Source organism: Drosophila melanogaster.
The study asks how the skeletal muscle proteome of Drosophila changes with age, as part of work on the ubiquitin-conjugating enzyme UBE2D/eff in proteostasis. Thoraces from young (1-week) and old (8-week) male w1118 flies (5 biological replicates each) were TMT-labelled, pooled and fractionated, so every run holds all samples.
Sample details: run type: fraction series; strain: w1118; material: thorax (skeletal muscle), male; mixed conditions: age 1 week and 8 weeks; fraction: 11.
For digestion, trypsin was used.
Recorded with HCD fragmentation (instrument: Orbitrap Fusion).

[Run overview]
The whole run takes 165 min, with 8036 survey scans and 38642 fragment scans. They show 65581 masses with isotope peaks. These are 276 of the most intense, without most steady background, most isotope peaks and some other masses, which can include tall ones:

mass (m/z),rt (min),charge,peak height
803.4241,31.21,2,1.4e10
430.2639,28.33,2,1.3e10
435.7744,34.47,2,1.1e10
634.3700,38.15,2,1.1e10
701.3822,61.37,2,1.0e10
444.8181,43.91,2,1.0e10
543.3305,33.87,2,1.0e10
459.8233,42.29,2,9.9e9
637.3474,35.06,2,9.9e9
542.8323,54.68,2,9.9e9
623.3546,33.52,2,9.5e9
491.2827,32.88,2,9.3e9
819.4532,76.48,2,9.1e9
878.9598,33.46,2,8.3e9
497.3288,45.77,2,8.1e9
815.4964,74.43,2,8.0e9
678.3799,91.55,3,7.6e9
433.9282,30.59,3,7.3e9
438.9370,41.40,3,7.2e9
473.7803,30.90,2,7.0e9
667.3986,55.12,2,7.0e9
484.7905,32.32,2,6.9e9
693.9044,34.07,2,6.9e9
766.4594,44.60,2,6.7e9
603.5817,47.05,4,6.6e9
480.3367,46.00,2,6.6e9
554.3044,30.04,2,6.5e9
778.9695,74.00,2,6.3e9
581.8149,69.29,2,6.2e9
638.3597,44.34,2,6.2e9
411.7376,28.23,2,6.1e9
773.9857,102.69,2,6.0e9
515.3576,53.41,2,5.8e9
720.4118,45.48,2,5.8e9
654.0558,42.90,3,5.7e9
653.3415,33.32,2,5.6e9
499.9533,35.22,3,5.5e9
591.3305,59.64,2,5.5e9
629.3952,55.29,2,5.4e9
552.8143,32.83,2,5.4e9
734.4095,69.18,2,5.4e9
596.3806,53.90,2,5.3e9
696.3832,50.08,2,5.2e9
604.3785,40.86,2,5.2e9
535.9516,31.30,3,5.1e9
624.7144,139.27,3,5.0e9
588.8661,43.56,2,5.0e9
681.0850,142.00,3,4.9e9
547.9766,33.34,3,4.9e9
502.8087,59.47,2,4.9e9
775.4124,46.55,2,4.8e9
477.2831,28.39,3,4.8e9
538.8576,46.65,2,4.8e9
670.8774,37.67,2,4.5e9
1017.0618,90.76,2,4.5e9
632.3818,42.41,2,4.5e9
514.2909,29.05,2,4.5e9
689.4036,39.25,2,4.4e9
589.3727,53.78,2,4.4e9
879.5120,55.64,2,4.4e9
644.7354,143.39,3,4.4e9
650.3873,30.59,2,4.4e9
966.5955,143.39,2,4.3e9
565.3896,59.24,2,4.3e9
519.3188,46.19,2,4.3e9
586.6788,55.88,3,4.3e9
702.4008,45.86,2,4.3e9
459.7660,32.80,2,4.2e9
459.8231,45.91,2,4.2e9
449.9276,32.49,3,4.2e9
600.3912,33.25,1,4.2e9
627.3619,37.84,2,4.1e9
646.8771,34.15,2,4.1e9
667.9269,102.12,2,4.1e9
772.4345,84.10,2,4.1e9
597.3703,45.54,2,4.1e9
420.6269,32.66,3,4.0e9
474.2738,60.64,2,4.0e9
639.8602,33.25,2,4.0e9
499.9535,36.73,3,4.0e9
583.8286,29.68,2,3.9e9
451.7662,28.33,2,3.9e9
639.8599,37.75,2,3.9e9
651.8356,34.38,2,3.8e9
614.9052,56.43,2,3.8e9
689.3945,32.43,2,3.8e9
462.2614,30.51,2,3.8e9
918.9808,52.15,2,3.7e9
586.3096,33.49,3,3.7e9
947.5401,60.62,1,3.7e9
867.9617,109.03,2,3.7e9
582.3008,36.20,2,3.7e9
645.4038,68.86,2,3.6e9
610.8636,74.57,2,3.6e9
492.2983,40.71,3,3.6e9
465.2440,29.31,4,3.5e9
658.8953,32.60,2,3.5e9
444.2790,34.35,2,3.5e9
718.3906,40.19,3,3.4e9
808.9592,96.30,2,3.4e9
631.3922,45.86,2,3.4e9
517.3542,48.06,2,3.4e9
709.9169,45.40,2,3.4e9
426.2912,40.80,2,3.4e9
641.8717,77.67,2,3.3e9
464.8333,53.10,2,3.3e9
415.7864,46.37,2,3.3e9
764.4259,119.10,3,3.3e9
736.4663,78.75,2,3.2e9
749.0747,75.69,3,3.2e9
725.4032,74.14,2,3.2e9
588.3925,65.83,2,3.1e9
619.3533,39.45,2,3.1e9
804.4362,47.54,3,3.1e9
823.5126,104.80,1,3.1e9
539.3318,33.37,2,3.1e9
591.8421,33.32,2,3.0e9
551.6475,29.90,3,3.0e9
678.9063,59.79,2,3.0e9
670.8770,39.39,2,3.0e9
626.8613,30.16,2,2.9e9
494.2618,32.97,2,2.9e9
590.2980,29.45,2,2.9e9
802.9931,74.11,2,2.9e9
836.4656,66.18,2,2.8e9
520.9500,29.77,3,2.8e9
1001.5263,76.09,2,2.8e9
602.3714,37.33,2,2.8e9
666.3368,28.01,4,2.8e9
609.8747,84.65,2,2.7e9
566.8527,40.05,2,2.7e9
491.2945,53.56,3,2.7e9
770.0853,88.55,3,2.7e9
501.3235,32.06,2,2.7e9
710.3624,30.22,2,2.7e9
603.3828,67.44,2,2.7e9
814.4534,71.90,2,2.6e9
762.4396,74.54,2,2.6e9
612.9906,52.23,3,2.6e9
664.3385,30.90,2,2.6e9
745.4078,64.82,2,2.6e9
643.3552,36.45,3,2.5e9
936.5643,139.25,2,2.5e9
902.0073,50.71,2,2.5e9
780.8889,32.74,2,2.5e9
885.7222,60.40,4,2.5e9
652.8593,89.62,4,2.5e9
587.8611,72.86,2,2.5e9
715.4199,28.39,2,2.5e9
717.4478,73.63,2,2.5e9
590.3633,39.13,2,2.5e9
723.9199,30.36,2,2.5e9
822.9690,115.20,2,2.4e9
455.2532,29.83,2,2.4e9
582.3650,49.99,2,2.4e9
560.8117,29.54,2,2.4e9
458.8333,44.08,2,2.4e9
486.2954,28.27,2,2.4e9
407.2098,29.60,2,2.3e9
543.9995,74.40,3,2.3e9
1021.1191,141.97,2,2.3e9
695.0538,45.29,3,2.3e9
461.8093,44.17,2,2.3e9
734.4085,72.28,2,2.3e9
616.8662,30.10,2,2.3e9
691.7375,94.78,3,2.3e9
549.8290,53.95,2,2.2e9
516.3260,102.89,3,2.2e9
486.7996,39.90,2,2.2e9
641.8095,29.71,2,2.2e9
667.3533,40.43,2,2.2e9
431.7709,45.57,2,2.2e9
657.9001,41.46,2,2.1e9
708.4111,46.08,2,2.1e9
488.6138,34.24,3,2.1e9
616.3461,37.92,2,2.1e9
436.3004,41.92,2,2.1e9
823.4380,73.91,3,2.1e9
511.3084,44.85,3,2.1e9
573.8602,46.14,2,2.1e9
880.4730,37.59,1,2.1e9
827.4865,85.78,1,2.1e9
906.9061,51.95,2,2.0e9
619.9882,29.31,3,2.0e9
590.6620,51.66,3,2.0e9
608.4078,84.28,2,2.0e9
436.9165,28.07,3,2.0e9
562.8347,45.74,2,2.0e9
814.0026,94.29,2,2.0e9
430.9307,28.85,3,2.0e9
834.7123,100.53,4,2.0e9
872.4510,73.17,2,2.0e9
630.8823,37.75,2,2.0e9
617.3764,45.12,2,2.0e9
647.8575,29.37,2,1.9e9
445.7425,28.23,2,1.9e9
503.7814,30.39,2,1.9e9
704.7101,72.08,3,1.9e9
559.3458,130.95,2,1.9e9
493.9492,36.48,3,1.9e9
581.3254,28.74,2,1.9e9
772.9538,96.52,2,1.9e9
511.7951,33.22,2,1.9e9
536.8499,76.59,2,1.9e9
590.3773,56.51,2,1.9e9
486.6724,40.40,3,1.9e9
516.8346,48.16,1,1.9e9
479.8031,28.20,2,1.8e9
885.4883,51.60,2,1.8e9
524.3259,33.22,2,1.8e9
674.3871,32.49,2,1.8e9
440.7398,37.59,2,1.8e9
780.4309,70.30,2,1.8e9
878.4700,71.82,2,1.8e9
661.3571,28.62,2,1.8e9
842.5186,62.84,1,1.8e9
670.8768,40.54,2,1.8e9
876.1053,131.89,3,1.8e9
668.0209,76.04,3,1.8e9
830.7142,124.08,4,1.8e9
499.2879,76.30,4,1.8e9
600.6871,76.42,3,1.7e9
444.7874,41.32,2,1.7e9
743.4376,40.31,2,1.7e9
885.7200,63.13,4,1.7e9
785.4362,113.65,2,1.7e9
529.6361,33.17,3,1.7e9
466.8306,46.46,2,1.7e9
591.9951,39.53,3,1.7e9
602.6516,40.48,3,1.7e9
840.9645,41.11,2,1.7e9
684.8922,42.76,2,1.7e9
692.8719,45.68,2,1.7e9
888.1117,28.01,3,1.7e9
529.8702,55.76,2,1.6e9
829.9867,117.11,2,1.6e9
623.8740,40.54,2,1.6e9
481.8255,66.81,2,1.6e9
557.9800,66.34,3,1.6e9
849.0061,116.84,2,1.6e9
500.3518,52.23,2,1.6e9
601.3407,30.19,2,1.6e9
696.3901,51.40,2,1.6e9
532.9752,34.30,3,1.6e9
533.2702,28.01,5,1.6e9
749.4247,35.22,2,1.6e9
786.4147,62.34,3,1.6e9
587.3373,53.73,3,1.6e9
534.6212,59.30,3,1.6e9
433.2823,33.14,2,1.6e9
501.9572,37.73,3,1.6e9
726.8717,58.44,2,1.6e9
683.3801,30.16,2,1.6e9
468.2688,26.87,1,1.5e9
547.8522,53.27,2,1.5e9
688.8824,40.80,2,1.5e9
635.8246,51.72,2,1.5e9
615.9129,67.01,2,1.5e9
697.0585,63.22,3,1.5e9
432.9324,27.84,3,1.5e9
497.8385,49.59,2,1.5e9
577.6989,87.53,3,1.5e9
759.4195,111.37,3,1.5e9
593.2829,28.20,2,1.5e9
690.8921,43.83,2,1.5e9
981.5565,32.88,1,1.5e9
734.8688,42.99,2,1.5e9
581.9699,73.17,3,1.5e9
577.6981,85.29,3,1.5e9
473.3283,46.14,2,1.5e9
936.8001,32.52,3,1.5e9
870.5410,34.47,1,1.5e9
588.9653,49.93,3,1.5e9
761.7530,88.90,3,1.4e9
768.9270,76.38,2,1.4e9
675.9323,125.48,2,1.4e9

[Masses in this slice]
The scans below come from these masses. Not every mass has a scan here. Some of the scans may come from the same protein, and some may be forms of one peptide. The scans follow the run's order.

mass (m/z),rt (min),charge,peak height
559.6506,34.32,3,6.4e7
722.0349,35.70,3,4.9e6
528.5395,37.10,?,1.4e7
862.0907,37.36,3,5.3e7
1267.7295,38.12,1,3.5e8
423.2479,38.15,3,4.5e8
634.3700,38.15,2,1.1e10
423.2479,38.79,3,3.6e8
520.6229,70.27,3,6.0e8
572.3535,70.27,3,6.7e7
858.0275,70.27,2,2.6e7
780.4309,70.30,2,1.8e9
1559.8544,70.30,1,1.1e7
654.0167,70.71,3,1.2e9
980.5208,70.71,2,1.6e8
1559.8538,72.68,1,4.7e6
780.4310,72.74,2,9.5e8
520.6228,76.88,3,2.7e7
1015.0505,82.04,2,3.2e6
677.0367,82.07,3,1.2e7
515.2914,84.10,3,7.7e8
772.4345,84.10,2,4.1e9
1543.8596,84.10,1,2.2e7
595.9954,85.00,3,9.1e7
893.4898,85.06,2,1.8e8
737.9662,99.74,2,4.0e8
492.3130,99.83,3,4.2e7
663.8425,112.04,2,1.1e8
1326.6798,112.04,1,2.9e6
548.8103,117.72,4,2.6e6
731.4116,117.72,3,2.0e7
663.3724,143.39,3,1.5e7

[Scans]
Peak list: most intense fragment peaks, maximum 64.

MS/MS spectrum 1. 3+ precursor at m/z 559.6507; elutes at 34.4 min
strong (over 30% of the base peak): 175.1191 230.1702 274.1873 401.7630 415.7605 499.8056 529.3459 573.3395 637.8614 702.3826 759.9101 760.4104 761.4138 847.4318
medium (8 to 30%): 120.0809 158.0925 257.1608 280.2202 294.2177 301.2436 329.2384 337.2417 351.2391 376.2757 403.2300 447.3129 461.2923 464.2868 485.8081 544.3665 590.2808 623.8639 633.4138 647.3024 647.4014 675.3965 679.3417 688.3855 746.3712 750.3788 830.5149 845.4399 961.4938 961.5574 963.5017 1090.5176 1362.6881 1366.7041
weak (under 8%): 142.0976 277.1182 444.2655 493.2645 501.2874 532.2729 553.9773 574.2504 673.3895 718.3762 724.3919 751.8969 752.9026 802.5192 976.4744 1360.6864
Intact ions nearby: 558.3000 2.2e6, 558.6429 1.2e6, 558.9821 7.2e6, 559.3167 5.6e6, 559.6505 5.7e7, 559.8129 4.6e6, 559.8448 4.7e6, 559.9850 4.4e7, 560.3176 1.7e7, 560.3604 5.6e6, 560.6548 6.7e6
Fragment matches: 175.1191: y1, 274.1873: y2, 403.2300: y3, 532.2729: y4, 679.3417: y5, 750.3788: y6, 847.4318: y7, 976.4744: y8, 1090.5176: y9, 294.2177: b1²⁺, 351.2391: b2²⁺, 830.5149: b3, 415.7605: b3²⁺, 464.2868: b4²⁺, 499.8056: b5²⁺, 573.3395: b6²⁺, 637.8614: b7²⁺, 702.3826: b8²⁺, 158.0925: y1-NH3, 257.1608: y2-NH3, 802.5192: a3, 553.9773: p-NH3³⁺, 277.1182: int FE, 574.2504: int PAFEE, 120.0809: immonium F, 230.1702: tag ion
Candidate: [+229.1629]-K[+229.1629]NEPAFEEVR
ID confidence: 0.99
Protein: Protein CDV3 homolog (CG3760, Q8MMC4)

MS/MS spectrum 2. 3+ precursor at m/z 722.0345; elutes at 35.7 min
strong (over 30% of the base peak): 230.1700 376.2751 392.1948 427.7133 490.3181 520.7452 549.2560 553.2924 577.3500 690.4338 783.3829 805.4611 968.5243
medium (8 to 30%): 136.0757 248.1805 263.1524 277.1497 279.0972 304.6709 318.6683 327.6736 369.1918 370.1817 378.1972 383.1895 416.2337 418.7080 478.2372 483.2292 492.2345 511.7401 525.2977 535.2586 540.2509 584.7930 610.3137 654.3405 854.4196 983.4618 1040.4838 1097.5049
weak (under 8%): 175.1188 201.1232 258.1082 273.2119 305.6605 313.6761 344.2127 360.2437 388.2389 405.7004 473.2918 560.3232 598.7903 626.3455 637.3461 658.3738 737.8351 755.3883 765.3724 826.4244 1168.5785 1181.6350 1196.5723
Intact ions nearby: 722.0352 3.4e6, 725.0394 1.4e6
Fragment matches: 376.2751: y1, 490.3181: y2, 577.3500: y3, 690.4338: y4, 805.4611: y5, 968.5243: y6, 1181.6350: y9, 416.2337: b2, 553.2924: b3, 277.1497: b3²⁺, 654.3405: b4, 327.6736: b4²⁺, 783.3829: b5, 392.1948: b5²⁺, 854.4196: b6, 427.7133: b6²⁺, 983.4618: b7, 492.2345: b7²⁺, 1040.4838: b8, 520.7452: b8²⁺, 1097.5049: b9, 549.2560: b9²⁺, 1196.5723: b10, 598.7903: b10²⁺, 737.8351: b12²⁺, 473.2918: y2-NH3, 560.3232: y3-NH3, 318.6683: b4-H2O²⁺, 765.3724: b5-H2O, 383.1895: b5-H2O²⁺, 418.7080: b6-H2O²⁺, 483.2292: b7-H2O²⁺, 511.7401: b8-H2O²⁺, 540.2509: b9-H2O²⁺, 388.2389: a2, 525.2977: a3, 626.3455: a4, 755.3883: a5, 826.4244: a6, 1168.5785: a10, 201.1232: int IS, 258.1082: int AEG, 279.0972: int YD, 136.0757: immonium Y, 230.1700: tag ion
Candidate: [+229.1629]-GEHTEAEGGVYDISNK[+229.1629]
ID confidence: 0.99
Protein: Arginine kinase 1 (Argk1, P48610)

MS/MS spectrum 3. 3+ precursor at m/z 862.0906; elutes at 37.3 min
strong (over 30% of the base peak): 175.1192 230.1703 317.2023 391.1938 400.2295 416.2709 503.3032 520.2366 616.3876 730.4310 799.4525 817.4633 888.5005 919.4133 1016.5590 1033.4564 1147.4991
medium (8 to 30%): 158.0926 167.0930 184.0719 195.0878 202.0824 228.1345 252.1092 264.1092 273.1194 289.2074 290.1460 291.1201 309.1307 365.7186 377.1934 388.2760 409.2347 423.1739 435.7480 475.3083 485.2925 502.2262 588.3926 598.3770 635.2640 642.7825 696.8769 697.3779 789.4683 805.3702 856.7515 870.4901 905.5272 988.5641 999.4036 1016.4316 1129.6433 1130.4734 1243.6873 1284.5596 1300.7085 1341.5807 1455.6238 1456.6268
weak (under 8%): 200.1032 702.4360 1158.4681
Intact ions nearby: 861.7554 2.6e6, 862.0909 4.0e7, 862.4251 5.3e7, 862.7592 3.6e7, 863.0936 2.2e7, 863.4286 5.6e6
Fragment matches: 175.1192: y1, 290.1460: y2, 391.1938: y3, 520.2366: y4, 635.2640: y5, 805.3702: y7, 919.4133: y9, 1033.4564: y10, 1147.4991: y11, 1284.5596: y12, 642.7825: y12²⁺, 1341.5807: y13, 1455.6238: y14, 317.2023: b1, 416.2709: b2, 503.3032: b3, 616.3876: b4, 730.4310: b5, 817.4633: b6, 888.5005: b7, 1016.5590: b8, 1129.6433: b9, 1243.6873: b10, 1300.7085: b11, 158.0926: y1-NH3, 273.1194: y2-NH3, 502.2262: y4-H2O, 252.1092: y4-NH3²⁺, 309.1307: y5-H2O²⁺, 1016.4316: y10-NH3, 1130.4734: y11-NH3, 485.2925: b3-H2O, 598.3770: b4-H2O, 799.4525: b6-H2O, 870.4901: b7-H2O, 289.2074: a1, 388.2760: a2, 475.3083: a3, 588.3926: a4, 702.4360: a5, 789.4683: a6, 988.5641: a8, 167.0930: int GH-CO, 184.0719: int NS-H2O, 195.0878: int GH, 200.1032: int AQ, 202.0824: int NS, 228.1345: int IN, 423.1739: int NGHN, 230.1703: tag ion, 1456.6268: y14+i
Candidate: [+229.1629]-SVSINSAQLNGHNNGGGLDETDR
ID confidence: 0.99
Protein: Phosphotransferase (Hex-A, Q9W330)

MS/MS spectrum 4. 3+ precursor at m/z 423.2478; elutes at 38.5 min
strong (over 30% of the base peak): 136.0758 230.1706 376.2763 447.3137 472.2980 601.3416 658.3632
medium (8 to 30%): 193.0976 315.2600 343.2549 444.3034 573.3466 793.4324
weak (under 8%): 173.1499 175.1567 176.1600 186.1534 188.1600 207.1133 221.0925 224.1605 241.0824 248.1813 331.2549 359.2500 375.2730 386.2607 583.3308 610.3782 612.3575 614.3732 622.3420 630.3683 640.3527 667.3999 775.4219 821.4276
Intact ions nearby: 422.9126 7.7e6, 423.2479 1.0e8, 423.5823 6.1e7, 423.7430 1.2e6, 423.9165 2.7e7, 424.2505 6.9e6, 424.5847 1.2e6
Fragment matches: 376.2763: y1, 447.3137: y2, 224.1605: y2²⁺, 610.3782: y3, 667.3999: y4, 343.2549: b1, 472.2980: b2, 601.3416: b3, 658.3632: b4, 821.4276: b5, 359.2500: y1-NH3, 583.3308: b3-H2O, 640.3527: b4-H2O, 315.2600: a1, 444.3034: a2, 573.3466: a3, 630.3683: a4, 793.4324: a5, 193.0976: int GY-CO, 221.0925: int GY, 136.0758: immonium Y, 230.1706: tag ion
Candidate: [+229.1629]-LEEGYAK[+229.1629]
ID confidence: 0.99
Protein: Arginine kinase 1 (Argk1, P48610)

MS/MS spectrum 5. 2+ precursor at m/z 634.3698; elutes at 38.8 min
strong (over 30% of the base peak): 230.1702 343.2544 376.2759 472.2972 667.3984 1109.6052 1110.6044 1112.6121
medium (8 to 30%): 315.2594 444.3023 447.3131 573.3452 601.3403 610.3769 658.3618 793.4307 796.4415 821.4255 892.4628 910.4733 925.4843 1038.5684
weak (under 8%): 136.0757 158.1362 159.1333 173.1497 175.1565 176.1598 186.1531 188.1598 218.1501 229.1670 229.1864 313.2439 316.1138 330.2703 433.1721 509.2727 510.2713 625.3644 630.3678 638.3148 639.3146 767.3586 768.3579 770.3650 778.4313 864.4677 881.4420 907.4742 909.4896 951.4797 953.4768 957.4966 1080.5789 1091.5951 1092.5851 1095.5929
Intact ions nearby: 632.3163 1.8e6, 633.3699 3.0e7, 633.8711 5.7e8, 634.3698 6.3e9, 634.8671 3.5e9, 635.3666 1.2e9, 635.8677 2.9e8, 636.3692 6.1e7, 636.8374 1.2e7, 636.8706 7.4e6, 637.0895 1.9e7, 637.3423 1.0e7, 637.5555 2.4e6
Same neutral mass as scan 4, in a different charge state and at about the same time. The peaks in common include scan 4's b2, b3, b4, b5, y1, y2, y3 and y4.
Fragment matches: 376.2759: y1, 447.3131: y2, 610.3769: y3, 667.3984: y4, 796.4415: y5, 925.4843: y6, 343.2544: b1, 472.2972: b2, 601.3403: b3, 658.3618: b4, 821.4255: b5, 892.4628: b6, 778.4313: y5-H2O, 907.4742: y6-H2O, 315.2594: a1, 444.3023: a2, 573.3452: a3, 630.3678: a4, 793.4307: a5, 864.4677: a6, 625.3644: p-H2O²⁺, 316.1138: int EEG, 136.0757: immonium Y, 230.1702: tag ion
Candidate: [+229.1629]-LEEGYAK[+229.1629]
ID confidence: 0.99
Protein: Arginine kinase 1 (Argk1, P48610)

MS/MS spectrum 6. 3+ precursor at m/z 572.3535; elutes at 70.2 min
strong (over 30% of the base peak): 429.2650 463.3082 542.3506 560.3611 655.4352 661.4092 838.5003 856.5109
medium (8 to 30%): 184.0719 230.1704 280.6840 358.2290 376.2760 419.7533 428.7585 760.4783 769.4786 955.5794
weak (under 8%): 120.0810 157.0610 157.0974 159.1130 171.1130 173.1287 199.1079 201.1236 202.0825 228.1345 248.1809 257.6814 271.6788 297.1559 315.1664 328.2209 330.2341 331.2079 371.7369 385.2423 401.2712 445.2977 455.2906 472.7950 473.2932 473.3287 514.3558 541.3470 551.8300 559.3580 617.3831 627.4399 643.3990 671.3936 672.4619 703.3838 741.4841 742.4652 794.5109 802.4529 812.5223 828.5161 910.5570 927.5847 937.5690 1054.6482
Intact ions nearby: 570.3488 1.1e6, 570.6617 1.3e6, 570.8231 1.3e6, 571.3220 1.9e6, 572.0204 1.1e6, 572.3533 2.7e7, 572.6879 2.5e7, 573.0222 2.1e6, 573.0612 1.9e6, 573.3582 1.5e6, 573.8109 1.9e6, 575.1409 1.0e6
Fragment matches: 376.2760: y1, 463.3082: y2, 560.3611: y3, 280.6840: y3²⁺, 661.4092: y4, 331.2079: y4²⁺, 760.4783: y5, 358.2290: b1, 429.2650: b2, 542.3506: b3, 655.4352: b4, 769.4786: b5, 856.5109: b6, 955.5794: b7, 1054.6482: b8, 445.2977: y2-H2O, 271.6788: y3-H2O²⁺, 643.3990: y4-H2O, 742.4652: y5-H2O, 371.7369: y5-H2O²⁺, 838.5003: b6-H2O, 937.5690: b7-H2O, 330.2341: a1, 401.2712: a2, 514.3558: a3, 627.4399: a4, 741.4841: a5, 828.5161: a6, 927.5847: a7, 171.1130: int TP-CO, 173.1287: int VT-CO, 184.0719: int NS-H2O, 199.1079: int TP, 201.1236: int VT, 202.0825: int NS, 228.1345: int LN, 297.1559: int LNS-H2O, 315.1664: int LNS, 230.1704: tag ion
Candidate: [+229.1629]-QAILNSVVTPSK[+229.1629]
ID confidence: 0.99
Protein: FI17814p1 (plx, E1JJ52)

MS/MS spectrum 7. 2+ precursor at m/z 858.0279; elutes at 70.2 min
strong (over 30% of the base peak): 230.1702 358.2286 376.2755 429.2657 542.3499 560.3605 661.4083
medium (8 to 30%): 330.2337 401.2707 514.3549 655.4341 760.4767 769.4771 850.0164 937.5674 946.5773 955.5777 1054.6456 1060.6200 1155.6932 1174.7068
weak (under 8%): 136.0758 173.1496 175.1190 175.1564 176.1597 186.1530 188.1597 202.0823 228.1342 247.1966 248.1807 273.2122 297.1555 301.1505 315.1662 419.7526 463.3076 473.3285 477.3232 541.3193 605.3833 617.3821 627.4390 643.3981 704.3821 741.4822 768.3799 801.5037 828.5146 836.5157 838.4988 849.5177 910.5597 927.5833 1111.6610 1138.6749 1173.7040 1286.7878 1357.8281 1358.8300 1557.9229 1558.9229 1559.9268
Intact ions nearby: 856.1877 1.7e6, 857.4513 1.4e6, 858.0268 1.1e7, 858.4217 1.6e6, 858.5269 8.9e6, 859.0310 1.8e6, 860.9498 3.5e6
The same neutral mass as scan 6, at another charge and at about the same time. Recurring here: scan 6's b5, b7, b8, y1, y2, y3, y4 and y5.
Fragment matches: 376.2755: y1, 463.3076: y2, 560.3605: y3, 661.4083: y4, 760.4767: y5, 946.5773: y7, 1060.6200: y8, 1173.7040: y9, 1286.7878: y10, 1357.8281: y11, 358.2286: b1, 429.2657: b2, 542.3499: b3, 655.4341: b4, 769.4771: b5, 955.5777: b7, 1054.6456: b8, 1155.6932: b9, 643.3981: y4-H2O, 838.4988: b6-H2O, 937.5674: b7-H2O, 1138.6749: b9-NH3, 330.2337: a1, 401.2707: a2, 514.3549: a3, 627.4390: a4, 741.4822: a5, 927.5833: a7, 849.5177: p-NH3²⁺, 202.0823: int NS, 228.1342: int LN, 297.1555: int LNS-H2O, 301.1505: int NSV, 315.1662: int LNS, 230.1702: tag ion, 850.0164: p-NH3²⁺+i, 1174.7068: y9+i, 1358.8300: y11+i
Candidate: [+229.1629]-QAILNSVVTPSK[+229.1629]
ID confidence: 0.99
Protein: FI17814p1 (plx, E1JJ52)

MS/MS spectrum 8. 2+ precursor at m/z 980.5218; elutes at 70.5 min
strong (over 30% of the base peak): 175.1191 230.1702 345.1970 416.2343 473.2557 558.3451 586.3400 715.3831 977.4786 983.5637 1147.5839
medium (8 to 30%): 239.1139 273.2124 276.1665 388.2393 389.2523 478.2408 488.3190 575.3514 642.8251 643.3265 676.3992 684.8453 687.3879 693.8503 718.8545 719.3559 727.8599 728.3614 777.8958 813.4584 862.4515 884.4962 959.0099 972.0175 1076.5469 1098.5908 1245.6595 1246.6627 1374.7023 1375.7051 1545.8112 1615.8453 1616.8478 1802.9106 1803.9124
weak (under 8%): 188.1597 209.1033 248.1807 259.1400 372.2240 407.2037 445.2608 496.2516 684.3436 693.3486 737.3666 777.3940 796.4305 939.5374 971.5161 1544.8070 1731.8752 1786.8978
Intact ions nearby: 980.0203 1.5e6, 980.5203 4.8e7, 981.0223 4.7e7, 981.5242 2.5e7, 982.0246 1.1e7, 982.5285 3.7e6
Fragment matches: 175.1191: y1, 276.1665: y2, 389.2523: y3, 488.3190: y4, 575.3514: y5, 676.3992: y6, 813.4584: y7, 884.4962: y8, 983.5637: y9, 1098.5908: y10, 1245.6595: y11, 1374.7023: y12, 1544.8070: y14, 1615.8453: y15, 345.1970: b1, 416.2343: b2, 473.2557: b3, 586.3400: b4, 715.3831: b5, 862.4515: b6, 977.4786: b7, 1076.5469: b8, 1147.5839: b9, 642.8251: b10²⁺, 693.3486: b11²⁺, 259.1400: y2-NH3, 372.2240: y3-NH3, 796.4305: y7-NH3, 684.3436: b11-H2O²⁺, 727.8599: b12-H2O²⁺, 777.3940: b13-H2O²⁺, 388.2393: a2, 445.2608: a3, 558.3451: a4, 687.3879: a5, 971.5161: p-H2O²⁺, 209.1033: int AH, 239.1139: int HT, 230.1702: tag ion, 643.3265: b10²⁺+i, 684.8453: b11-H2O²⁺+i, 693.8503: b11²⁺+i, 728.3614: b12-H2O²⁺+i, 777.8958: b13-H2O²⁺+i, 1246.6627: y11+i, 1375.7051: y12+i
Candidate: [+229.1629]-DAGLEFDVAHTSVLTR
ID confidence: 0.99
Protein: Phosphoglycerate mutase (Pgam1, Q9VAN7)

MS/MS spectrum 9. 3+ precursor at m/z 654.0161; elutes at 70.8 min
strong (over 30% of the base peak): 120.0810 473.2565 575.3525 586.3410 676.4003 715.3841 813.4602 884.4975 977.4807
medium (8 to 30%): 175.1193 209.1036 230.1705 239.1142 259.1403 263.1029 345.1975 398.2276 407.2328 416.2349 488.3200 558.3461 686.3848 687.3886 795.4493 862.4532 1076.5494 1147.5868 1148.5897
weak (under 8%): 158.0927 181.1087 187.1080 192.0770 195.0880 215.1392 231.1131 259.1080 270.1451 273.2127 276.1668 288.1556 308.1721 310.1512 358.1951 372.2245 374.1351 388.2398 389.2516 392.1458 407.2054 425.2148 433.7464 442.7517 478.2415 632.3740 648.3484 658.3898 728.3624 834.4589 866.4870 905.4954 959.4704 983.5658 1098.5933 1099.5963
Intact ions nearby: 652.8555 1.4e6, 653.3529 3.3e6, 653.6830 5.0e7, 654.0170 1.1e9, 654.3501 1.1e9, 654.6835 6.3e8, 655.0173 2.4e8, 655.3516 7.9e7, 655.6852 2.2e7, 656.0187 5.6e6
The same neutral mass as scan 8, at another charge and at about the same time. The peaks in common include that scan's y3, y4, y5, y6, y7, y8, y9 and y10.
Fragment matches: 175.1193: y1, 276.1668: y2, 389.2516: y3, 488.3200: y4, 575.3525: y5, 676.4003: y6, 813.4602: y7, 407.2328: y7²⁺, 884.4975: y8, 442.7517: y8²⁺, 983.5658: y9, 1098.5933: y10, 345.1975: b1, 416.2349: b2, 473.2565: b3, 586.3410: b4, 715.3841: b5, 862.4532: b6, 977.4807: b7, 1076.5494: b8, 1147.5868: b9, 158.0927: y1-NH3, 259.1403: y2-NH3, 372.2245: y3-NH3, 658.3898: y6-H2O, 795.4493: y7-H2O, 866.4870: y8-H2O, 433.7464: y8-H2O²⁺, 398.2276: b2-H2O, 959.4704: b7-H2O, 388.2398: a2, 558.3461: a4, 687.3886: a5, 834.4589: a6, 648.3484: p-NH3³⁺, 181.1087: int AH-CO, 187.1080: int SV, 209.1036: int AH, 215.1392: int LT, 239.1142: int HT, 263.1029: int FD, 270.1451: int TSV-H2O, 288.1556: int TSV, 308.1721: int VAH, 310.1512: int AHT, 374.1351: int EFD-H2O, 392.1458: int EFD, 425.2148: int HTSV, 120.0810: immonium F, 230.1705: tag ion, 1099.5963: y10+i, 1148.5897: b9+i
Candidate: [+229.1629]-DAGLEFDVAHTSVLTR
ID confidence: 0.99
Protein: Phosphoglycerate mutase (Pgam1, Q9VAN7)

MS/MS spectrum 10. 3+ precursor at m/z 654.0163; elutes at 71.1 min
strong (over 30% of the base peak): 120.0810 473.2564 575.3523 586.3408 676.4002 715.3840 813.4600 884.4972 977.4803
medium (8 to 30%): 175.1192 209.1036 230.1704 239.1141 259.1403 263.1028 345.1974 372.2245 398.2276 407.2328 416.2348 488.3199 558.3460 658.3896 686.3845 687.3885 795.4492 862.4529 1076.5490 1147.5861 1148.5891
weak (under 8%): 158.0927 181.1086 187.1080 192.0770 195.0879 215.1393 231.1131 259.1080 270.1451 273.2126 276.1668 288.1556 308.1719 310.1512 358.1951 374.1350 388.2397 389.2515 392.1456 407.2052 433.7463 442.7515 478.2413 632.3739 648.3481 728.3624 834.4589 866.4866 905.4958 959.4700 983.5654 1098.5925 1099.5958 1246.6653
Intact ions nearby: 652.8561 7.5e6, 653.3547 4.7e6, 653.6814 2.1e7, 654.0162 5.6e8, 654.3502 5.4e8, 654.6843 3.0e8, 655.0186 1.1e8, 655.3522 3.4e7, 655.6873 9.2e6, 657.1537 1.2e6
Same precursor as scan 9 and at about the same time. Recurring here: that scan's y5, y6, y7, y7²⁺, y8, y8²⁺, y9 and y10.
Fragment matches: 175.1192: y1, 276.1668: y2, 389.2515: y3, 488.3199: y4, 575.3523: y5, 676.4002: y6, 813.4600: y7, 407.2328: y7²⁺, 884.4972: y8, 442.7515: y8²⁺, 983.5654: y9, 1098.5925: y10, 345.1974: b1, 416.2348: b2, 473.2564: b3, 586.3408: b4, 715.3840: b5, 862.4529: b6, 977.4803: b7, 1076.5490: b8, 1147.5861: b9, 158.0927: y1-NH3, 259.1403: y2-NH3, 372.2245: y3-NH3, 658.3896: y6-H2O, 795.4492: y7-H2O, 866.4866: y8-H2O, 433.7463: y8-H2O²⁺, 398.2276: b2-H2O, 959.4700: b7-H2O, 388.2397: a2, 558.3460: a4, 687.3885: a5, 834.4589: a6, 648.3481: p-NH3³⁺, 181.1086: int AH-CO, 187.1080: int SV, 209.1036: int AH, 215.1393: int LT, 239.1141: int HT, 263.1028: int FD, 270.1451: int TSV-H2O, 288.1556: int TSV, 308.1719: int VAH, 310.1512: int AHT, 374.1350: int EFD-H2O, 392.1456: int EFD, 120.0810: immonium F, 230.1704: tag ion, 1099.5958: y10+i, 1148.5891: b9+i
Candidate: [+229.1629]-DAGLEFDVAHTSVLTR
ID confidence: 0.99
Protein: Phosphoglycerate mutase (Pgam1, Q9VAN7)

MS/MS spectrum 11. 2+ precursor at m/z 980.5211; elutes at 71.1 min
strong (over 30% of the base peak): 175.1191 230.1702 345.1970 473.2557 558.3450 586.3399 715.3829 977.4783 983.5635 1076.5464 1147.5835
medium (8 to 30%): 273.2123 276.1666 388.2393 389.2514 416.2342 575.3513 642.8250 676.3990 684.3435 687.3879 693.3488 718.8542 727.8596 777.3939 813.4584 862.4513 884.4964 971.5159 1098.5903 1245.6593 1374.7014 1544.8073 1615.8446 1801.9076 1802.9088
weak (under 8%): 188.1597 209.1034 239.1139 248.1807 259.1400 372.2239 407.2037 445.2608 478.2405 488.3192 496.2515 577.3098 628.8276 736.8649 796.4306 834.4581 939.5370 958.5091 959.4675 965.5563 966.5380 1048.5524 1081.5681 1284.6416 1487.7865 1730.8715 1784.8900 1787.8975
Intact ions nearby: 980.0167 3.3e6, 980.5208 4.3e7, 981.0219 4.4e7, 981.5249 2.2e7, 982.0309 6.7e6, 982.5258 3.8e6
The same neutral mass as scan 10, at another charge and at about the same time. Shared peaks include scan 10's y3, y4, y5, y6, y7, y8, y9 and y10.
Fragment matches: 175.1191: y1, 276.1666: y2, 389.2514: y3, 488.3192: y4, 575.3513: y5, 676.3990: y6, 813.4584: y7, 884.4964: y8, 983.5635: y9, 1098.5903: y10, 1245.6593: y11, 1374.7014: y12, 1487.7865: y13, 1544.8073: y14, 1615.8446: y15, 345.1970: b1, 416.2342: b2, 473.2557: b3, 586.3399: b4, 715.3829: b5, 862.4513: b6, 977.4783: b7, 1076.5464: b8, 1147.5835: b9, 1284.6416: b10, 642.8250: b10²⁺, 693.3488: b11²⁺, 736.8649: b12²⁺, 259.1400: y2-NH3, 372.2239: y3-NH3, 796.4306: y7-NH3, 965.5563: y9-H2O, 966.5380: y9-NH3, 1081.5681: y10-NH3, 959.4675: b7-H2O, 684.3435: b11-H2O²⁺, 727.8596: b12-H2O²⁺, 777.3939: b13-H2O²⁺, 388.2393: a2, 445.2608: a3, 558.3450: a4, 687.3879: a5, 834.4581: a6, 1048.5524: a8, 971.5159: p-H2O²⁺, 209.1034: int AH, 239.1139: int HT, 230.1702: tag ion
Candidate: [+229.1629]-DAGLEFDVAHTSVLTR
ID confidence: 0.99
Protein: Phosphoglycerate mutase (Pgam1, Q9VAN7)

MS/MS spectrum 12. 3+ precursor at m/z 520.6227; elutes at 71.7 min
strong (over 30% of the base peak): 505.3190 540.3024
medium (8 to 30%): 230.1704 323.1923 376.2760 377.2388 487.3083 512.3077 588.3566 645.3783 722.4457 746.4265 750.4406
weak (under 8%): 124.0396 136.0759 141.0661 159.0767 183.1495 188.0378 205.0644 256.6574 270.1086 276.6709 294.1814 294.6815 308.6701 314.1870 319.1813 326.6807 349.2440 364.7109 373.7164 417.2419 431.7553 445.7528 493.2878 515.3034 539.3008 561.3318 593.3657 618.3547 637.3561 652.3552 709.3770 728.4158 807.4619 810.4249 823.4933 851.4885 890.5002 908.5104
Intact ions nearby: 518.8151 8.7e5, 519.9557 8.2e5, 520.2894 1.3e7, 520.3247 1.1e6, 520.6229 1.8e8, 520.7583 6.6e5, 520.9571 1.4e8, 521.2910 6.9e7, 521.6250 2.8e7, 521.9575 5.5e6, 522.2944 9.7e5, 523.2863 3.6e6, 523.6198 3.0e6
Fragment matches: 376.2760: y1, 505.3190: y2, 652.3552: y3, 326.6807: y3²⁺, 709.3770: y4, 810.4249: y5, 377.2388: b1, 540.3024: b2, 637.3561: b3, 750.4406: b4, 851.4885: b5, 908.5104: b6, 487.3083: y2-H2O, 588.3566: y3-CH4SO, 294.6815: y3-CH4SO²⁺, 645.3783: y4-CH4SO, 746.4265: y5-CH4SO, 890.5002: b6-H2O, 349.2440: a1, 512.3077: a2, 722.4457: a4, 823.4933: a5, 141.0661: int TG-H2O, 159.0767: int TG, 205.0644: int GM[+15.9949], 136.0759: immonium Y, 230.1704: tag ion
Candidate: [+229.1629]-FYPLTGM[+15.9949]EK[+229.1629]
ID confidence: 0.99
Protein: Arginine kinase 1 (Argk1, P48610)

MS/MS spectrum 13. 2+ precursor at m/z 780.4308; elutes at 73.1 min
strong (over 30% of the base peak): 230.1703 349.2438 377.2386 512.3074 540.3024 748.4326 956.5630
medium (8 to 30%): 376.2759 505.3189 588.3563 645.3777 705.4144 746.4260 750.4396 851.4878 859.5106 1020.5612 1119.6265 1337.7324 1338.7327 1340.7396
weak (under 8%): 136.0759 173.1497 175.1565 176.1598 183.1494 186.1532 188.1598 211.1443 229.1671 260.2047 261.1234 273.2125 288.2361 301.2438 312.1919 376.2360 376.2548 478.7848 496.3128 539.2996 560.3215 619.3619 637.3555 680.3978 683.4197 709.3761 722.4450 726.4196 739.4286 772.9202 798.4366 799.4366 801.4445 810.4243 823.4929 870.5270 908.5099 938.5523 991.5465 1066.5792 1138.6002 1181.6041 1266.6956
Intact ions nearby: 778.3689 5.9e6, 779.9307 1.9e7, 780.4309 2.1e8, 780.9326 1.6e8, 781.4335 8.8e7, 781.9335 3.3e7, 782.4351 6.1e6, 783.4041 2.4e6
The same neutral mass as scan 12, in a different charge state. Recurring here: scan 12's b3, b4, b5, b6, y1, y2, y4 and y5.
Fragment matches: 376.2759: y1, 505.3189: y2, 709.3761: y4, 810.4243: y5, 1020.5612: y7, 377.2386: b1, 540.3024: b2, 637.3555: b3, 750.4396: b4, 851.4878: b5, 908.5099: b6, 588.3563: y3-CH4SO, 645.3777: y4-CH4SO, 746.4260: y5-CH4SO, 859.5106: y6-CH4SO, 956.5630: y7-CH4SO, 1119.6265: y8-CH4SO, 991.5465: b7-CH4SO, 349.2438: a1, 512.3074: a2, 722.4450: a4, 823.4929: a5, 748.4326: p-CH4SO²⁺, 312.1919: int PLT, 136.0759: immonium Y, 230.1703: tag ion
Candidate: [+229.1629]-FYPLTGM[+15.9949]EK[+229.1629]
ID confidence: 0.99
Protein: Arginine kinase 1 (Argk1, P48610)

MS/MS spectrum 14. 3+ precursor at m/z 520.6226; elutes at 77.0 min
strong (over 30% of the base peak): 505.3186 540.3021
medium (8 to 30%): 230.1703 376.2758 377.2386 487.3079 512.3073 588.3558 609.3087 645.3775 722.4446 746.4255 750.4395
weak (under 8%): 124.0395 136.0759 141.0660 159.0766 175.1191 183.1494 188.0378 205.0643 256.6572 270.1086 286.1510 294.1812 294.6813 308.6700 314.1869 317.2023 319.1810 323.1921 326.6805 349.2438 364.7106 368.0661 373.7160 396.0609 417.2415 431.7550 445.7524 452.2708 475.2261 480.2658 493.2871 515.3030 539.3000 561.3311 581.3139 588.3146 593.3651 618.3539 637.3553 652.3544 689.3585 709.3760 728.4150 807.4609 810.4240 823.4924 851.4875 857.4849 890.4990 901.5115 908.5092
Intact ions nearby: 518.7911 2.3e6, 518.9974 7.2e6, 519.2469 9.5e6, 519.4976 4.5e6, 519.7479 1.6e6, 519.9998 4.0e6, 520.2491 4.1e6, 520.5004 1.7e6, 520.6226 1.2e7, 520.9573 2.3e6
The same precursor as scan 12, but 5 min later. Recurring here: scan 12's b5, b6, y1, y2, y3, y3²⁺, y4 and y5.
Fragment matches: 376.2758: y1, 505.3186: y2, 652.3544: y3, 326.6805: y3²⁺, 709.3760: y4, 810.4240: y5, 377.2386: b1, 540.3021: b2, 637.3553: b3, 750.4395: b4, 851.4875: b5, 908.5092: b6, 487.3079: y2-H2O, 588.3558: y3-CH4SO, 294.6813: y3-CH4SO²⁺, 645.3775: y4-CH4SO, 746.4255: y5-CH4SO, 890.4990: b6-H2O, 349.2438: a1, 512.3073: a2, 722.4446: a4, 823.4924: a5, 141.0660: int TG-H2O, 159.0766: int TG, 205.0643: int GM[+15.9949], 136.0759: immonium Y, 230.1703: tag ion
Candidate: [+229.1629]-FYPLTGM[+15.9949]EK[+229.1629]
ID confidence: 0.99
Protein: Arginine kinase 1 (Argk1, P48610)

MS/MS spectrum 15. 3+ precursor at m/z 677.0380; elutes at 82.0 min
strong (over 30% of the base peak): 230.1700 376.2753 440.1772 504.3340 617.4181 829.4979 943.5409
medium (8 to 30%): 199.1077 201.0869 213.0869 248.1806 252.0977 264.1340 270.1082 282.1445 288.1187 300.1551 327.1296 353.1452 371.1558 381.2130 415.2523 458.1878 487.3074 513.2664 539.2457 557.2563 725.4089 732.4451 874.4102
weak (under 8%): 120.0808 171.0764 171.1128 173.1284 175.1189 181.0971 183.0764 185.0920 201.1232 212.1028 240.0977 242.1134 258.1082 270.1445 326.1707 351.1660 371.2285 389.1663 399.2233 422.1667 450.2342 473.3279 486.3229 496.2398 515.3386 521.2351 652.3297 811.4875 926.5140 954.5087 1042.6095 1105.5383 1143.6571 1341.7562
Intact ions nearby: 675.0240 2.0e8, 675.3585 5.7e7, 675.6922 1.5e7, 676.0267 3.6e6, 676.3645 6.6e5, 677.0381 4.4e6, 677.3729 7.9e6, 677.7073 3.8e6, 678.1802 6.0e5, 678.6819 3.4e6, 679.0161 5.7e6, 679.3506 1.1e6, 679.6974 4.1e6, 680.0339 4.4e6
Fragment matches: 376.2753: y1, 504.3340: y2, 617.4181: y3, 732.4451: y4, 829.4979: y5, 415.2523: y5²⁺, 943.5409: y6, 1042.6095: y7, 1143.6571: y8, 1341.7562: y10, 201.0869: b2, 288.1187: b3, 389.1663: b4, 486.3229: y2-H2O, 487.3074: y2-NH3, 811.4875: y5-H2O, 926.5140: y6-NH3, 183.0764: b2-H2O, 270.1082: b3-H2O, 371.1558: b4-H2O, 458.1878: b5-H2O, 557.2563: b6-H2O, 171.1128: int PT-CO, 173.1284: int TV-CO, 181.0971: int PT-H2O, 185.0920: int PD-CO, 199.1077: int PT, 201.1232: int TV, 212.1028: int NP, 213.0869: int PD, 282.1445: int PTT-H2O, 300.1551: int PTT, 326.1707: int PDL, 327.1296: int NPD, 399.2233: int PTTV, 513.2664: int PTTVN, 230.1700: tag ion
Candidate: [+42.0106]-ASSTSVIPTTVNPDLQK[+229.1629]
ID confidence: 0.99
Protein: Acyl-coenzyme A oxidase (Acox57D-p, Q7K0I0)

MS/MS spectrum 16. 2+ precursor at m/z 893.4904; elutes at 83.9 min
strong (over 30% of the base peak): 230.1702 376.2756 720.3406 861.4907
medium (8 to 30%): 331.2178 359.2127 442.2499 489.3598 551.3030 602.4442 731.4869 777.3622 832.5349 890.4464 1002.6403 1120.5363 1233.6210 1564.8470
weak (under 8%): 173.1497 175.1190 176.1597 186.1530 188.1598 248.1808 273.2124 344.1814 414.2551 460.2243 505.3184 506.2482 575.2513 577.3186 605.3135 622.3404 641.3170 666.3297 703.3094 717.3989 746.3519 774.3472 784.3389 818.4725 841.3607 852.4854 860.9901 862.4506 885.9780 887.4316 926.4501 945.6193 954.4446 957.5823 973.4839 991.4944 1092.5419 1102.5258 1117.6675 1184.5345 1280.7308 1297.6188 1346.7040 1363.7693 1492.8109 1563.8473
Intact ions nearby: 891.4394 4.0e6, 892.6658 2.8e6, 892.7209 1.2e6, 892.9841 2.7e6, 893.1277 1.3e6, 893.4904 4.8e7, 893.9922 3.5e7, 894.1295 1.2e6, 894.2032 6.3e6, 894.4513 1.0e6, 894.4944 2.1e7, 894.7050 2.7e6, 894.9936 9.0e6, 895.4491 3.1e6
Fragment matches: 376.2756: y1, 489.3598: y2, 602.4442: y3, 731.4869: y4, 832.5349: y5, 945.6193: y6, 1002.6403: y7, 1117.6675: y8, 1280.7308: y9, 359.2127: b1, 506.2482: b2, 784.3389: b4, 841.3607: b5, 954.4446: b6, 1184.5345: b8, 1297.6188: b9, 1363.7693: y10-CH4SO, 442.2499: b2-CH4SO, 605.3135: b3-CH4SO, 720.3406: b4-CH4SO, 777.3622: b5-CH4SO, 890.4464: b6-CH4SO, 991.4944: b7-CH4SO, 1120.5363: b8-CH4SO, 1233.6210: b9-CH4SO, 1346.7040: b10-CH4SO, 331.2178: a1, 641.3170: a3, 926.4501: a6, 861.4907: p-CH4SO²⁺, 344.1814: int ITE, 230.1702: tag ion
Candidate: [+229.1629]-EM[+15.9949]YDGITELIK[+229.1629]
ID confidence: 0.99
Protein: Arginine kinase 1 (Argk1, P48610)

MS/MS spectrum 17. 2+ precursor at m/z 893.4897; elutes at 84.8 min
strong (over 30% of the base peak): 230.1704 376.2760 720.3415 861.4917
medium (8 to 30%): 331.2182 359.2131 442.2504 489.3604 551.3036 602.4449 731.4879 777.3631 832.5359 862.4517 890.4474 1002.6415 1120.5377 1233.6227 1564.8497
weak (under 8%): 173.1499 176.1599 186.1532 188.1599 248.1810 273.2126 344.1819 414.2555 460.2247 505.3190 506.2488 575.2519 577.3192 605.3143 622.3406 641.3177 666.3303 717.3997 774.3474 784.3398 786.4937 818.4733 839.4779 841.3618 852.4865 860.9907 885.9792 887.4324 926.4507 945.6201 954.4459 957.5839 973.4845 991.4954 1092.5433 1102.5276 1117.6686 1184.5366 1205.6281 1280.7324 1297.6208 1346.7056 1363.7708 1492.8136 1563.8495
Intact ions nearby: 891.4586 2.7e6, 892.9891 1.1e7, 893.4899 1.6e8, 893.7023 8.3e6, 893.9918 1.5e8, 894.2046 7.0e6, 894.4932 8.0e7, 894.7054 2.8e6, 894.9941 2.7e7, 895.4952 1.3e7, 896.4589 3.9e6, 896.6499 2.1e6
The same precursor as scan 16. The peaks in common include scan 16's y2, y3, y4, y5, y6, y7, y8 and y9.
Fragment matches: 376.2760: y1, 489.3604: y2, 602.4449: y3, 731.4879: y4, 832.5359: y5, 945.6201: y6, 1002.6415: y7, 1117.6686: y8, 1280.7324: y9, 359.2131: b1, 506.2488: b2, 784.3398: b4, 841.3618: b5, 954.4459: b6, 1184.5366: b8, 1297.6208: b9, 1363.7708: y10-CH4SO, 442.2504: b2-CH4SO, 605.3143: b3-CH4SO, 720.3415: b4-CH4SO, 777.3631: b5-CH4SO, 890.4474: b6-CH4SO, 991.4954: b7-CH4SO, 1120.5377: b8-CH4SO, 1233.6227: b9-CH4SO, 1346.7056: b10-CH4SO, 331.2182: a1, 641.3177: a3, 926.4507: a6, 861.4917: p-CH4SO²⁺, 344.1819: int ITE, 230.1704: tag ion
Candidate: [+229.1629]-EM[+15.9949]YDGITELIK[+229.1629]
ID confidence: 0.99
Protein: Arginine kinase 1 (Argk1, P48610)

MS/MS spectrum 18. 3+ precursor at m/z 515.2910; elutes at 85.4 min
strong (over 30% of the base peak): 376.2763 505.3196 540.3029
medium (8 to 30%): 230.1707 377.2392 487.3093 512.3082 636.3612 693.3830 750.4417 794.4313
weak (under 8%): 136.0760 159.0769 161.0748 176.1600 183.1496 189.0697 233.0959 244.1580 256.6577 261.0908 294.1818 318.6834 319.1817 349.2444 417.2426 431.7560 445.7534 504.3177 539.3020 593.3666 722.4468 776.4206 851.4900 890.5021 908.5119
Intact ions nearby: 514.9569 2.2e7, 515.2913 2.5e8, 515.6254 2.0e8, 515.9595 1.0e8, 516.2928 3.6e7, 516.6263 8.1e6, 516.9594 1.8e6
Relative to scan 14, the neutral mass is about 15.99 Da lighter. Recurring here: that scan's b1, b2, b4, b5, b6, y1 and y2. Moved by the same mass, divided by the ion's charge: scan 14's y3 to 636.3612, y3²⁺ to 318.6834, y4 to 693.3830, y5 to 794.4313.
Fragment matches: 376.2763: y1, 505.3196: y2, 636.3612: y3, 318.6834: y3²⁺, 693.3830: y4, 794.4313: y5, 377.2392: b1, 540.3029: b2, 750.4417: b4, 851.4900: b5, 908.5119: b6, 487.3093: y2-H2O, 244.1580: y2-H2O²⁺, 776.4206: y5-H2O, 890.5021: b6-H2O, 349.2444: a1, 512.3082: a2, 722.4468: a4, 159.0769: int TG, 161.0748: int GM-CO, 189.0697: int GM, 233.0959: int ME-CO, 261.0908: int ME, 136.0760: immonium Y, 230.1707: tag ion
Candidate: [+229.1629]-FYPLTGMEK[+229.1629]
ID confidence: 0.99
Protein: Arginine kinase 1 (Argk1, P48610)

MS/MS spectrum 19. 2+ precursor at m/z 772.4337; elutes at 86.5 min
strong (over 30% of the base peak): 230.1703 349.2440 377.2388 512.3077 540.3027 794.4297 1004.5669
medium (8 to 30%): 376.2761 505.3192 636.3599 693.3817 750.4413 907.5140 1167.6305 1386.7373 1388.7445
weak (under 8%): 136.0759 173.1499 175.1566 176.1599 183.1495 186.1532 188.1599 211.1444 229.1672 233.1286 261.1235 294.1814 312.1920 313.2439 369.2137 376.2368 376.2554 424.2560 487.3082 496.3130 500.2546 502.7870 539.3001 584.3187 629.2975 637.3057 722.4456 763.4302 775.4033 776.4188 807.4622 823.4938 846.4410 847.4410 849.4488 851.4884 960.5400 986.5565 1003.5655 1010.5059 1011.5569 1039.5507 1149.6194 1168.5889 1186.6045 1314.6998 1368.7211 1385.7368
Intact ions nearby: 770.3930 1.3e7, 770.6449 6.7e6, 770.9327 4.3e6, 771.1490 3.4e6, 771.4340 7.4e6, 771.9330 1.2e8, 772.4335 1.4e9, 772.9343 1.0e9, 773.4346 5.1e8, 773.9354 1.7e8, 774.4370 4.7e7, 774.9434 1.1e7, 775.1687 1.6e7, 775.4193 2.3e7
Same neutral mass as scan 18, at another charge. Shared peaks include scan 18's b2, b4, b5, y1, y2, y3, y4 and y5.
Fragment matches: 376.2761: y1, 505.3192: y2, 636.3599: y3, 693.3817: y4, 794.4297: y5, 907.5140: y6, 1004.5669: y7, 502.7870: y7²⁺, 1167.6305: y8, 584.3187: y8²⁺, 377.2388: b1, 540.3027: b2, 750.4413: b4, 851.4884: b5, 1039.5507: b7, 1168.5889: b8, 487.3082: y2-H2O, 776.4188: y5-H2O, 986.5565: y7-H2O, 1149.6194: y8-H2O, 349.2440: a1, 512.3077: a2, 722.4456: a4, 823.4938: a5, 1011.5569: a7, 763.4302: p-H2O²⁺, 183.1495: int PL-CO, 211.1444: int PL, 233.1286: int YP-CO, 261.1235: int YP, 294.1814: int PLT-H2O, 312.1920: int PLT, 369.2137: int PLTG, 500.2546: int PLTGM, 629.2975: int PLTGME, 136.0759: immonium Y, 230.1703: tag ion
Candidate: [+229.1629]-FYPLTGMEK[+229.1629]
ID confidence: 0.99
Protein: Arginine kinase 1 (Argk1, P48610)

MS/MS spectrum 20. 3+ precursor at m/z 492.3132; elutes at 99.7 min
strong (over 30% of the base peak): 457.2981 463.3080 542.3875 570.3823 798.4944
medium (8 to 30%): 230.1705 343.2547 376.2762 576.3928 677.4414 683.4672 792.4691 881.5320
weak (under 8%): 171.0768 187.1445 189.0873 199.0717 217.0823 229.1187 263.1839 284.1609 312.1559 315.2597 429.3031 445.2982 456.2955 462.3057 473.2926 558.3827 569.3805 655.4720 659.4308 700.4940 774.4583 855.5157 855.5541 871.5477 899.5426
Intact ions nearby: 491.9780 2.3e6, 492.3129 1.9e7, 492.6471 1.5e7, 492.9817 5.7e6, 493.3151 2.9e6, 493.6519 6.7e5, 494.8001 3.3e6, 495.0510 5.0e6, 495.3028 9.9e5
Fragment matches: 376.2762: y1, 463.3080: y2, 576.3928: y3, 677.4414: y4, 792.4691: y5, 343.2547: b1, 457.2981: b2, 570.3823: b3, 683.4672: b4, 798.4944: b5, 899.5426: b6, 445.2982: y2-H2O, 558.3827: y3-H2O, 659.4308: y4-H2O, 774.4583: y5-H2O, 881.5320: b6-H2O, 315.2597: a1, 429.3031: a2, 542.3875: a3, 655.4720: a4, 871.5477: a6, 189.0873: int DT-CO, 199.0717: int DT-H2O, 217.0823: int DT, 229.1187: int ID, 230.1705: tag ion
Candidate: [+229.1629]-LNIIDTLSK[+229.1629]
ID confidence: 0.99
Protein: 26S proteasome non-ATPase regulatory subunit 2 (Rpn1, Q9VW54)

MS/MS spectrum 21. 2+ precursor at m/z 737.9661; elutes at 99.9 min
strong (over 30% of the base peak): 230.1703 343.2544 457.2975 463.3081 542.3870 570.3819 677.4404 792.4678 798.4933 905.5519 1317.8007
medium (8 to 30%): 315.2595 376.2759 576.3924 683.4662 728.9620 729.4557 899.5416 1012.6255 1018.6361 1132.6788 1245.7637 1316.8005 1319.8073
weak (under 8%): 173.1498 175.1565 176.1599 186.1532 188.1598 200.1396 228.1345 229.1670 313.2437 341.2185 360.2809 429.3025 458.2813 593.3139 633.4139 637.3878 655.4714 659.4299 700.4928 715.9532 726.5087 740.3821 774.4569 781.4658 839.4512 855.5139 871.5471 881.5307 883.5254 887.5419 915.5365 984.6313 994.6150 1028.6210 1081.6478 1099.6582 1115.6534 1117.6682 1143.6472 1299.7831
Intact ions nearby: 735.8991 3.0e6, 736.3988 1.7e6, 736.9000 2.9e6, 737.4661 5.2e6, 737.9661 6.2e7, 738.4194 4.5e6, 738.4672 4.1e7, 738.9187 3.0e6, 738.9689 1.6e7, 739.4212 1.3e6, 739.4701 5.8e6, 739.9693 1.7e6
The same neutral mass as scan 20, at another charge and at about the same time. Recurring here: that scan's b4, b5, b6, y1, y2, y3, y4 and y5.
Fragment matches: 376.2759: y1, 463.3081: y2, 576.3924: y3, 677.4404: y4, 792.4678: y5, 905.5519: y6, 1018.6361: y7, 1132.6788: y8, 343.2544: b1, 457.2975: b2, 570.3819: b3, 683.4662: b4, 798.4933: b5, 899.5416: b6, 1012.6255: b7, 1099.6582: b8, 659.4299: y4-H2O, 774.4569: y5-H2O, 887.5419: y6-H2O, 1115.6534: y8-NH3, 781.4658: b5-NH3, 881.5307: b6-H2O, 994.6150: b7-H2O, 1081.6478: b8-H2O, 315.2595: a1, 429.3025: a2, 542.3870: a3, 655.4714: a4, 871.5471: a6, 984.6313: a7, 728.9620: p-H2O²⁺, 729.4557: p-NH3²⁺, 200.1396: int NI-CO, 228.1345: int NI, 341.2185: int NII, 230.1703: tag ion
Candidate: [+229.1629]-LNIIDTLSK[+229.1629]
ID confidence: 0.99
Protein: 26S proteasome non-ATPase regulatory subunit 2 (Rpn1, Q9VW54)
Looks chimeric with: [+229.1629]-TFDFVFNK[+229.1629] (2+, m/z 738.42): 593.3139: b3, 637.3878: y3, 740.3821: b4, 839.4512: b5, 883.5254: y5

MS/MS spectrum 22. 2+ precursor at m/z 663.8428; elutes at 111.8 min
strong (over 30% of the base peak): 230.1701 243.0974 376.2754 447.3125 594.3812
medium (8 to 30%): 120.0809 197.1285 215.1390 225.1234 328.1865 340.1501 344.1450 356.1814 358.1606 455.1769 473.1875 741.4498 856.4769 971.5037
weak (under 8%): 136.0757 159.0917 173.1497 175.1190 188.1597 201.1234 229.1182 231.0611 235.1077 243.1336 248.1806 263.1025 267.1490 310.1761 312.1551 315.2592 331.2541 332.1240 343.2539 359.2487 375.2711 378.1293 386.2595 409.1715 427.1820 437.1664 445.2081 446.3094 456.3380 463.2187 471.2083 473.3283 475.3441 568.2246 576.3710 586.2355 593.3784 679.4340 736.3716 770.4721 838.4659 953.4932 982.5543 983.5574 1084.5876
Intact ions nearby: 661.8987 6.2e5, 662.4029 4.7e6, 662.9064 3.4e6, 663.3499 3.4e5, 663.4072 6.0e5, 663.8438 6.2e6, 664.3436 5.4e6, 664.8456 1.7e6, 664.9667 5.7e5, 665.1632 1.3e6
Fragment matches: 376.2754: y1, 447.3125: y2, 594.3812: y3, 741.4498: y4, 856.4769: y5, 971.5037: y6, 1084.5876: y7, 243.0974: b2, 356.1814: b3, 471.2083: b4, 586.2355: b5, 359.2487: y1-NH3, 576.3710: y3-H2O, 838.4659: y5-H2O, 953.4932: y6-H2O, 568.2246: b5-H2O, 328.1865: a3, 201.1234: int LD-CO, 215.1390: int EL-CO, 225.1234: int EL-H2O, 229.1182: int LD, 231.0611: int DD, 235.1077: int DF-CO, 243.1336: int EL, 263.1025: int DF, 340.1501: int ELD-H2O, 344.1450: int LDD, 358.1606: int ELD, 378.1293: int DDF, 473.1875: int ELDD, 120.0809: immonium F, 230.1701: tag ion
Candidate: [+42.0106]-AELDDFFAK[+229.1629]
ID confidence: 0.99
Protein: Protein CDV3 homolog (CG3760, Q8MMC4)

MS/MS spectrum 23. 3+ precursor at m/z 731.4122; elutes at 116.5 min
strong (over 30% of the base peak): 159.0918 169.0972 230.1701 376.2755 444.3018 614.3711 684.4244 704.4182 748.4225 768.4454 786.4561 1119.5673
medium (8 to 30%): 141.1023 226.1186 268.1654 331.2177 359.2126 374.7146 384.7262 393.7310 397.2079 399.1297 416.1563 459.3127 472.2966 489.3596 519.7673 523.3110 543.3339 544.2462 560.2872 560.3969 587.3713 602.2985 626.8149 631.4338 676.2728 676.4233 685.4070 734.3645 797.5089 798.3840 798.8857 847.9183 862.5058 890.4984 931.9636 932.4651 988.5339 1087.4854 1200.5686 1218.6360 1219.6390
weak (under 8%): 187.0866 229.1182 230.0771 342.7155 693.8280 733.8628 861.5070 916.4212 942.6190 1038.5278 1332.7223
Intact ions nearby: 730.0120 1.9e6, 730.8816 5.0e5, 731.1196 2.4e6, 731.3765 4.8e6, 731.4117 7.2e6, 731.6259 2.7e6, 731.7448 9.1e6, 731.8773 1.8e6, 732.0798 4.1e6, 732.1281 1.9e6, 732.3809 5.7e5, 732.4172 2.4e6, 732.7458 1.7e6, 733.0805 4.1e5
Fragment matches: 376.2755: y1, 523.3110: y2, 748.4225: y4, 374.7146: y4²⁺, 861.5070: y5, 331.2177: b1, 444.3018: b2, 704.4182: b4, 890.4984: b5, 1119.5673: b7, 1218.6360: b8, 459.3127: y2-CH4SO, 587.3713: y3-CH4SO, 684.4244: y4-CH4SO, 342.7155: y4-CH4SO²⁺, 797.5089: y5-CH4SO, 676.4233: a4, 862.5058: a5, 416.1563: int WND, 560.2872: int LPYW, 676.2728: int PYWND, 159.0918: immonium W, 230.1701: tag ion, 1219.6390: b8+i
Candidate: [+229.1629]-TLPYWNDVIIPQM[+15.9949]K[+229.1629]
ID confidence: 0.99
Protein: Phosphoglycerate mutase (Pgam1, Q9VAN7)

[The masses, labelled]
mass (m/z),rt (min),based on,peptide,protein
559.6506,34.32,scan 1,[+229.1629]-K[+229.1629]NEPAFEEVR,CG3760
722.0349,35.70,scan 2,[+229.1629]-GEHTEAEGGVYDISNK[+229.1629],Argk1
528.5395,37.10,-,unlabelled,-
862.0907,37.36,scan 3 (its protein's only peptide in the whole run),[+229.1629]-SVSINSAQLNGHNNGGGLDETDR,Hex-A (rests on one peptide)
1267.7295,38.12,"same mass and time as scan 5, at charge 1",[+229.1629]-LEEGYAK[+229.1629],Argk1
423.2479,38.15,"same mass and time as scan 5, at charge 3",[+229.1629]-LEEGYAK[+229.1629],Argk1
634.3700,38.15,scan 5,[+229.1629]-LEEGYAK[+229.1629],Argk1
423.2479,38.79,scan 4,[+229.1629]-LEEGYAK[+229.1629],Argk1
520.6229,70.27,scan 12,[+229.1629]-FYPLTGM[+15.9949]EK[+229.1629],Argk1
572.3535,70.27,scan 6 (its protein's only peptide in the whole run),[+229.1629]-QAILNSVVTPSK[+229.1629],plx (rests on one peptide)
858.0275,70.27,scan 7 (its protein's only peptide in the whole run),[+229.1629]-QAILNSVVTPSK[+229.1629],plx (rests on one peptide)
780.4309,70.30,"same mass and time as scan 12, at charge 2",[+229.1629]-FYPLTGM[+15.9949]EK[+229.1629],Argk1
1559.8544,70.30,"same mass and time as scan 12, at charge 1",[+229.1629]-FYPLTGM[+15.9949]EK[+229.1629],Argk1
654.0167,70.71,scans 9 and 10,[+229.1629]-DAGLEFDVAHTSVLTR,Pgam1
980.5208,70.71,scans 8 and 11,[+229.1629]-DAGLEFDVAHTSVLTR,Pgam1
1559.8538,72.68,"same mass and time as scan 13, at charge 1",[+229.1629]-FYPLTGM[+15.9949]EK[+229.1629],Argk1
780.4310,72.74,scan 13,[+229.1629]-FYPLTGM[+15.9949]EK[+229.1629],Argk1
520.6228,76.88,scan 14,[+229.1629]-FYPLTGM[+15.9949]EK[+229.1629],Argk1
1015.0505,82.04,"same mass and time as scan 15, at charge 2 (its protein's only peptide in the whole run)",[+42.0106]-ASSTSVIPTTVNPDLQK[+229.1629],Acox57D-p (rests on one peptide)
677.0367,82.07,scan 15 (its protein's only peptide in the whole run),[+42.0106]-ASSTSVIPTTVNPDLQK[+229.1629],Acox57D-p (rests on one peptide)
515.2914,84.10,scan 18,[+229.1629]-FYPLTGMEK[+229.1629],Argk1
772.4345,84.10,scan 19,[+229.1629]-FYPLTGMEK[+229.1629],Argk1
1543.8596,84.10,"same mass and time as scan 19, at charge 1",[+229.1629]-FYPLTGMEK[+229.1629],Argk1
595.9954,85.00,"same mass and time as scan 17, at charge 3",[+229.1629]-EM[+15.9949]YDGITELIK[+229.1629],Argk1
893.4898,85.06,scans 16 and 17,[+229.1629]-EM[+15.9949]YDGITELIK[+229.1629],Argk1
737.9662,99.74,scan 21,[+229.1629]-LNIIDTLSK[+229.1629],Rpn1
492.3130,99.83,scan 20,[+229.1629]-LNIIDTLSK[+229.1629],Rpn1
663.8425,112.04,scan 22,[+42.0106]-AELDDFFAK[+229.1629],CG3760
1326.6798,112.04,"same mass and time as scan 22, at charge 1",[+42.0106]-AELDDFFAK[+229.1629],CG3760
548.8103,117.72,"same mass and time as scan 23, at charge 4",[+229.1629]-TLPYWNDVIIPQM[+15.9949]K[+229.1629],Pgam1
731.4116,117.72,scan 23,[+229.1629]-TLPYWNDVIIPQM[+15.9949]K[+229.1629],Pgam1
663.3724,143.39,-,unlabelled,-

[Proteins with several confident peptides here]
- Scans 1 and 22: 2 peptides of Protein CDV3 homolog (CG3760, Q8MMC4). These scans cover residues 2-10 and 232-241 of its 271 residues.
- Scans 2, 4, 5, 12, 13, 14, 16, 17, 18 and 19: 4 peptides of Arginine kinase 1 (Argk1, P48610). These scans cover residues 10-16, 167-175, 313-328 and 341-351 of its 356 residues.
- Scans 8, 9, 10, 11 and 23: 2 peptides of Phosphoglycerate mutase (Pgam1, Q9VAN7). These scans cover residues 48-63 and 165-178 of its 255 residues.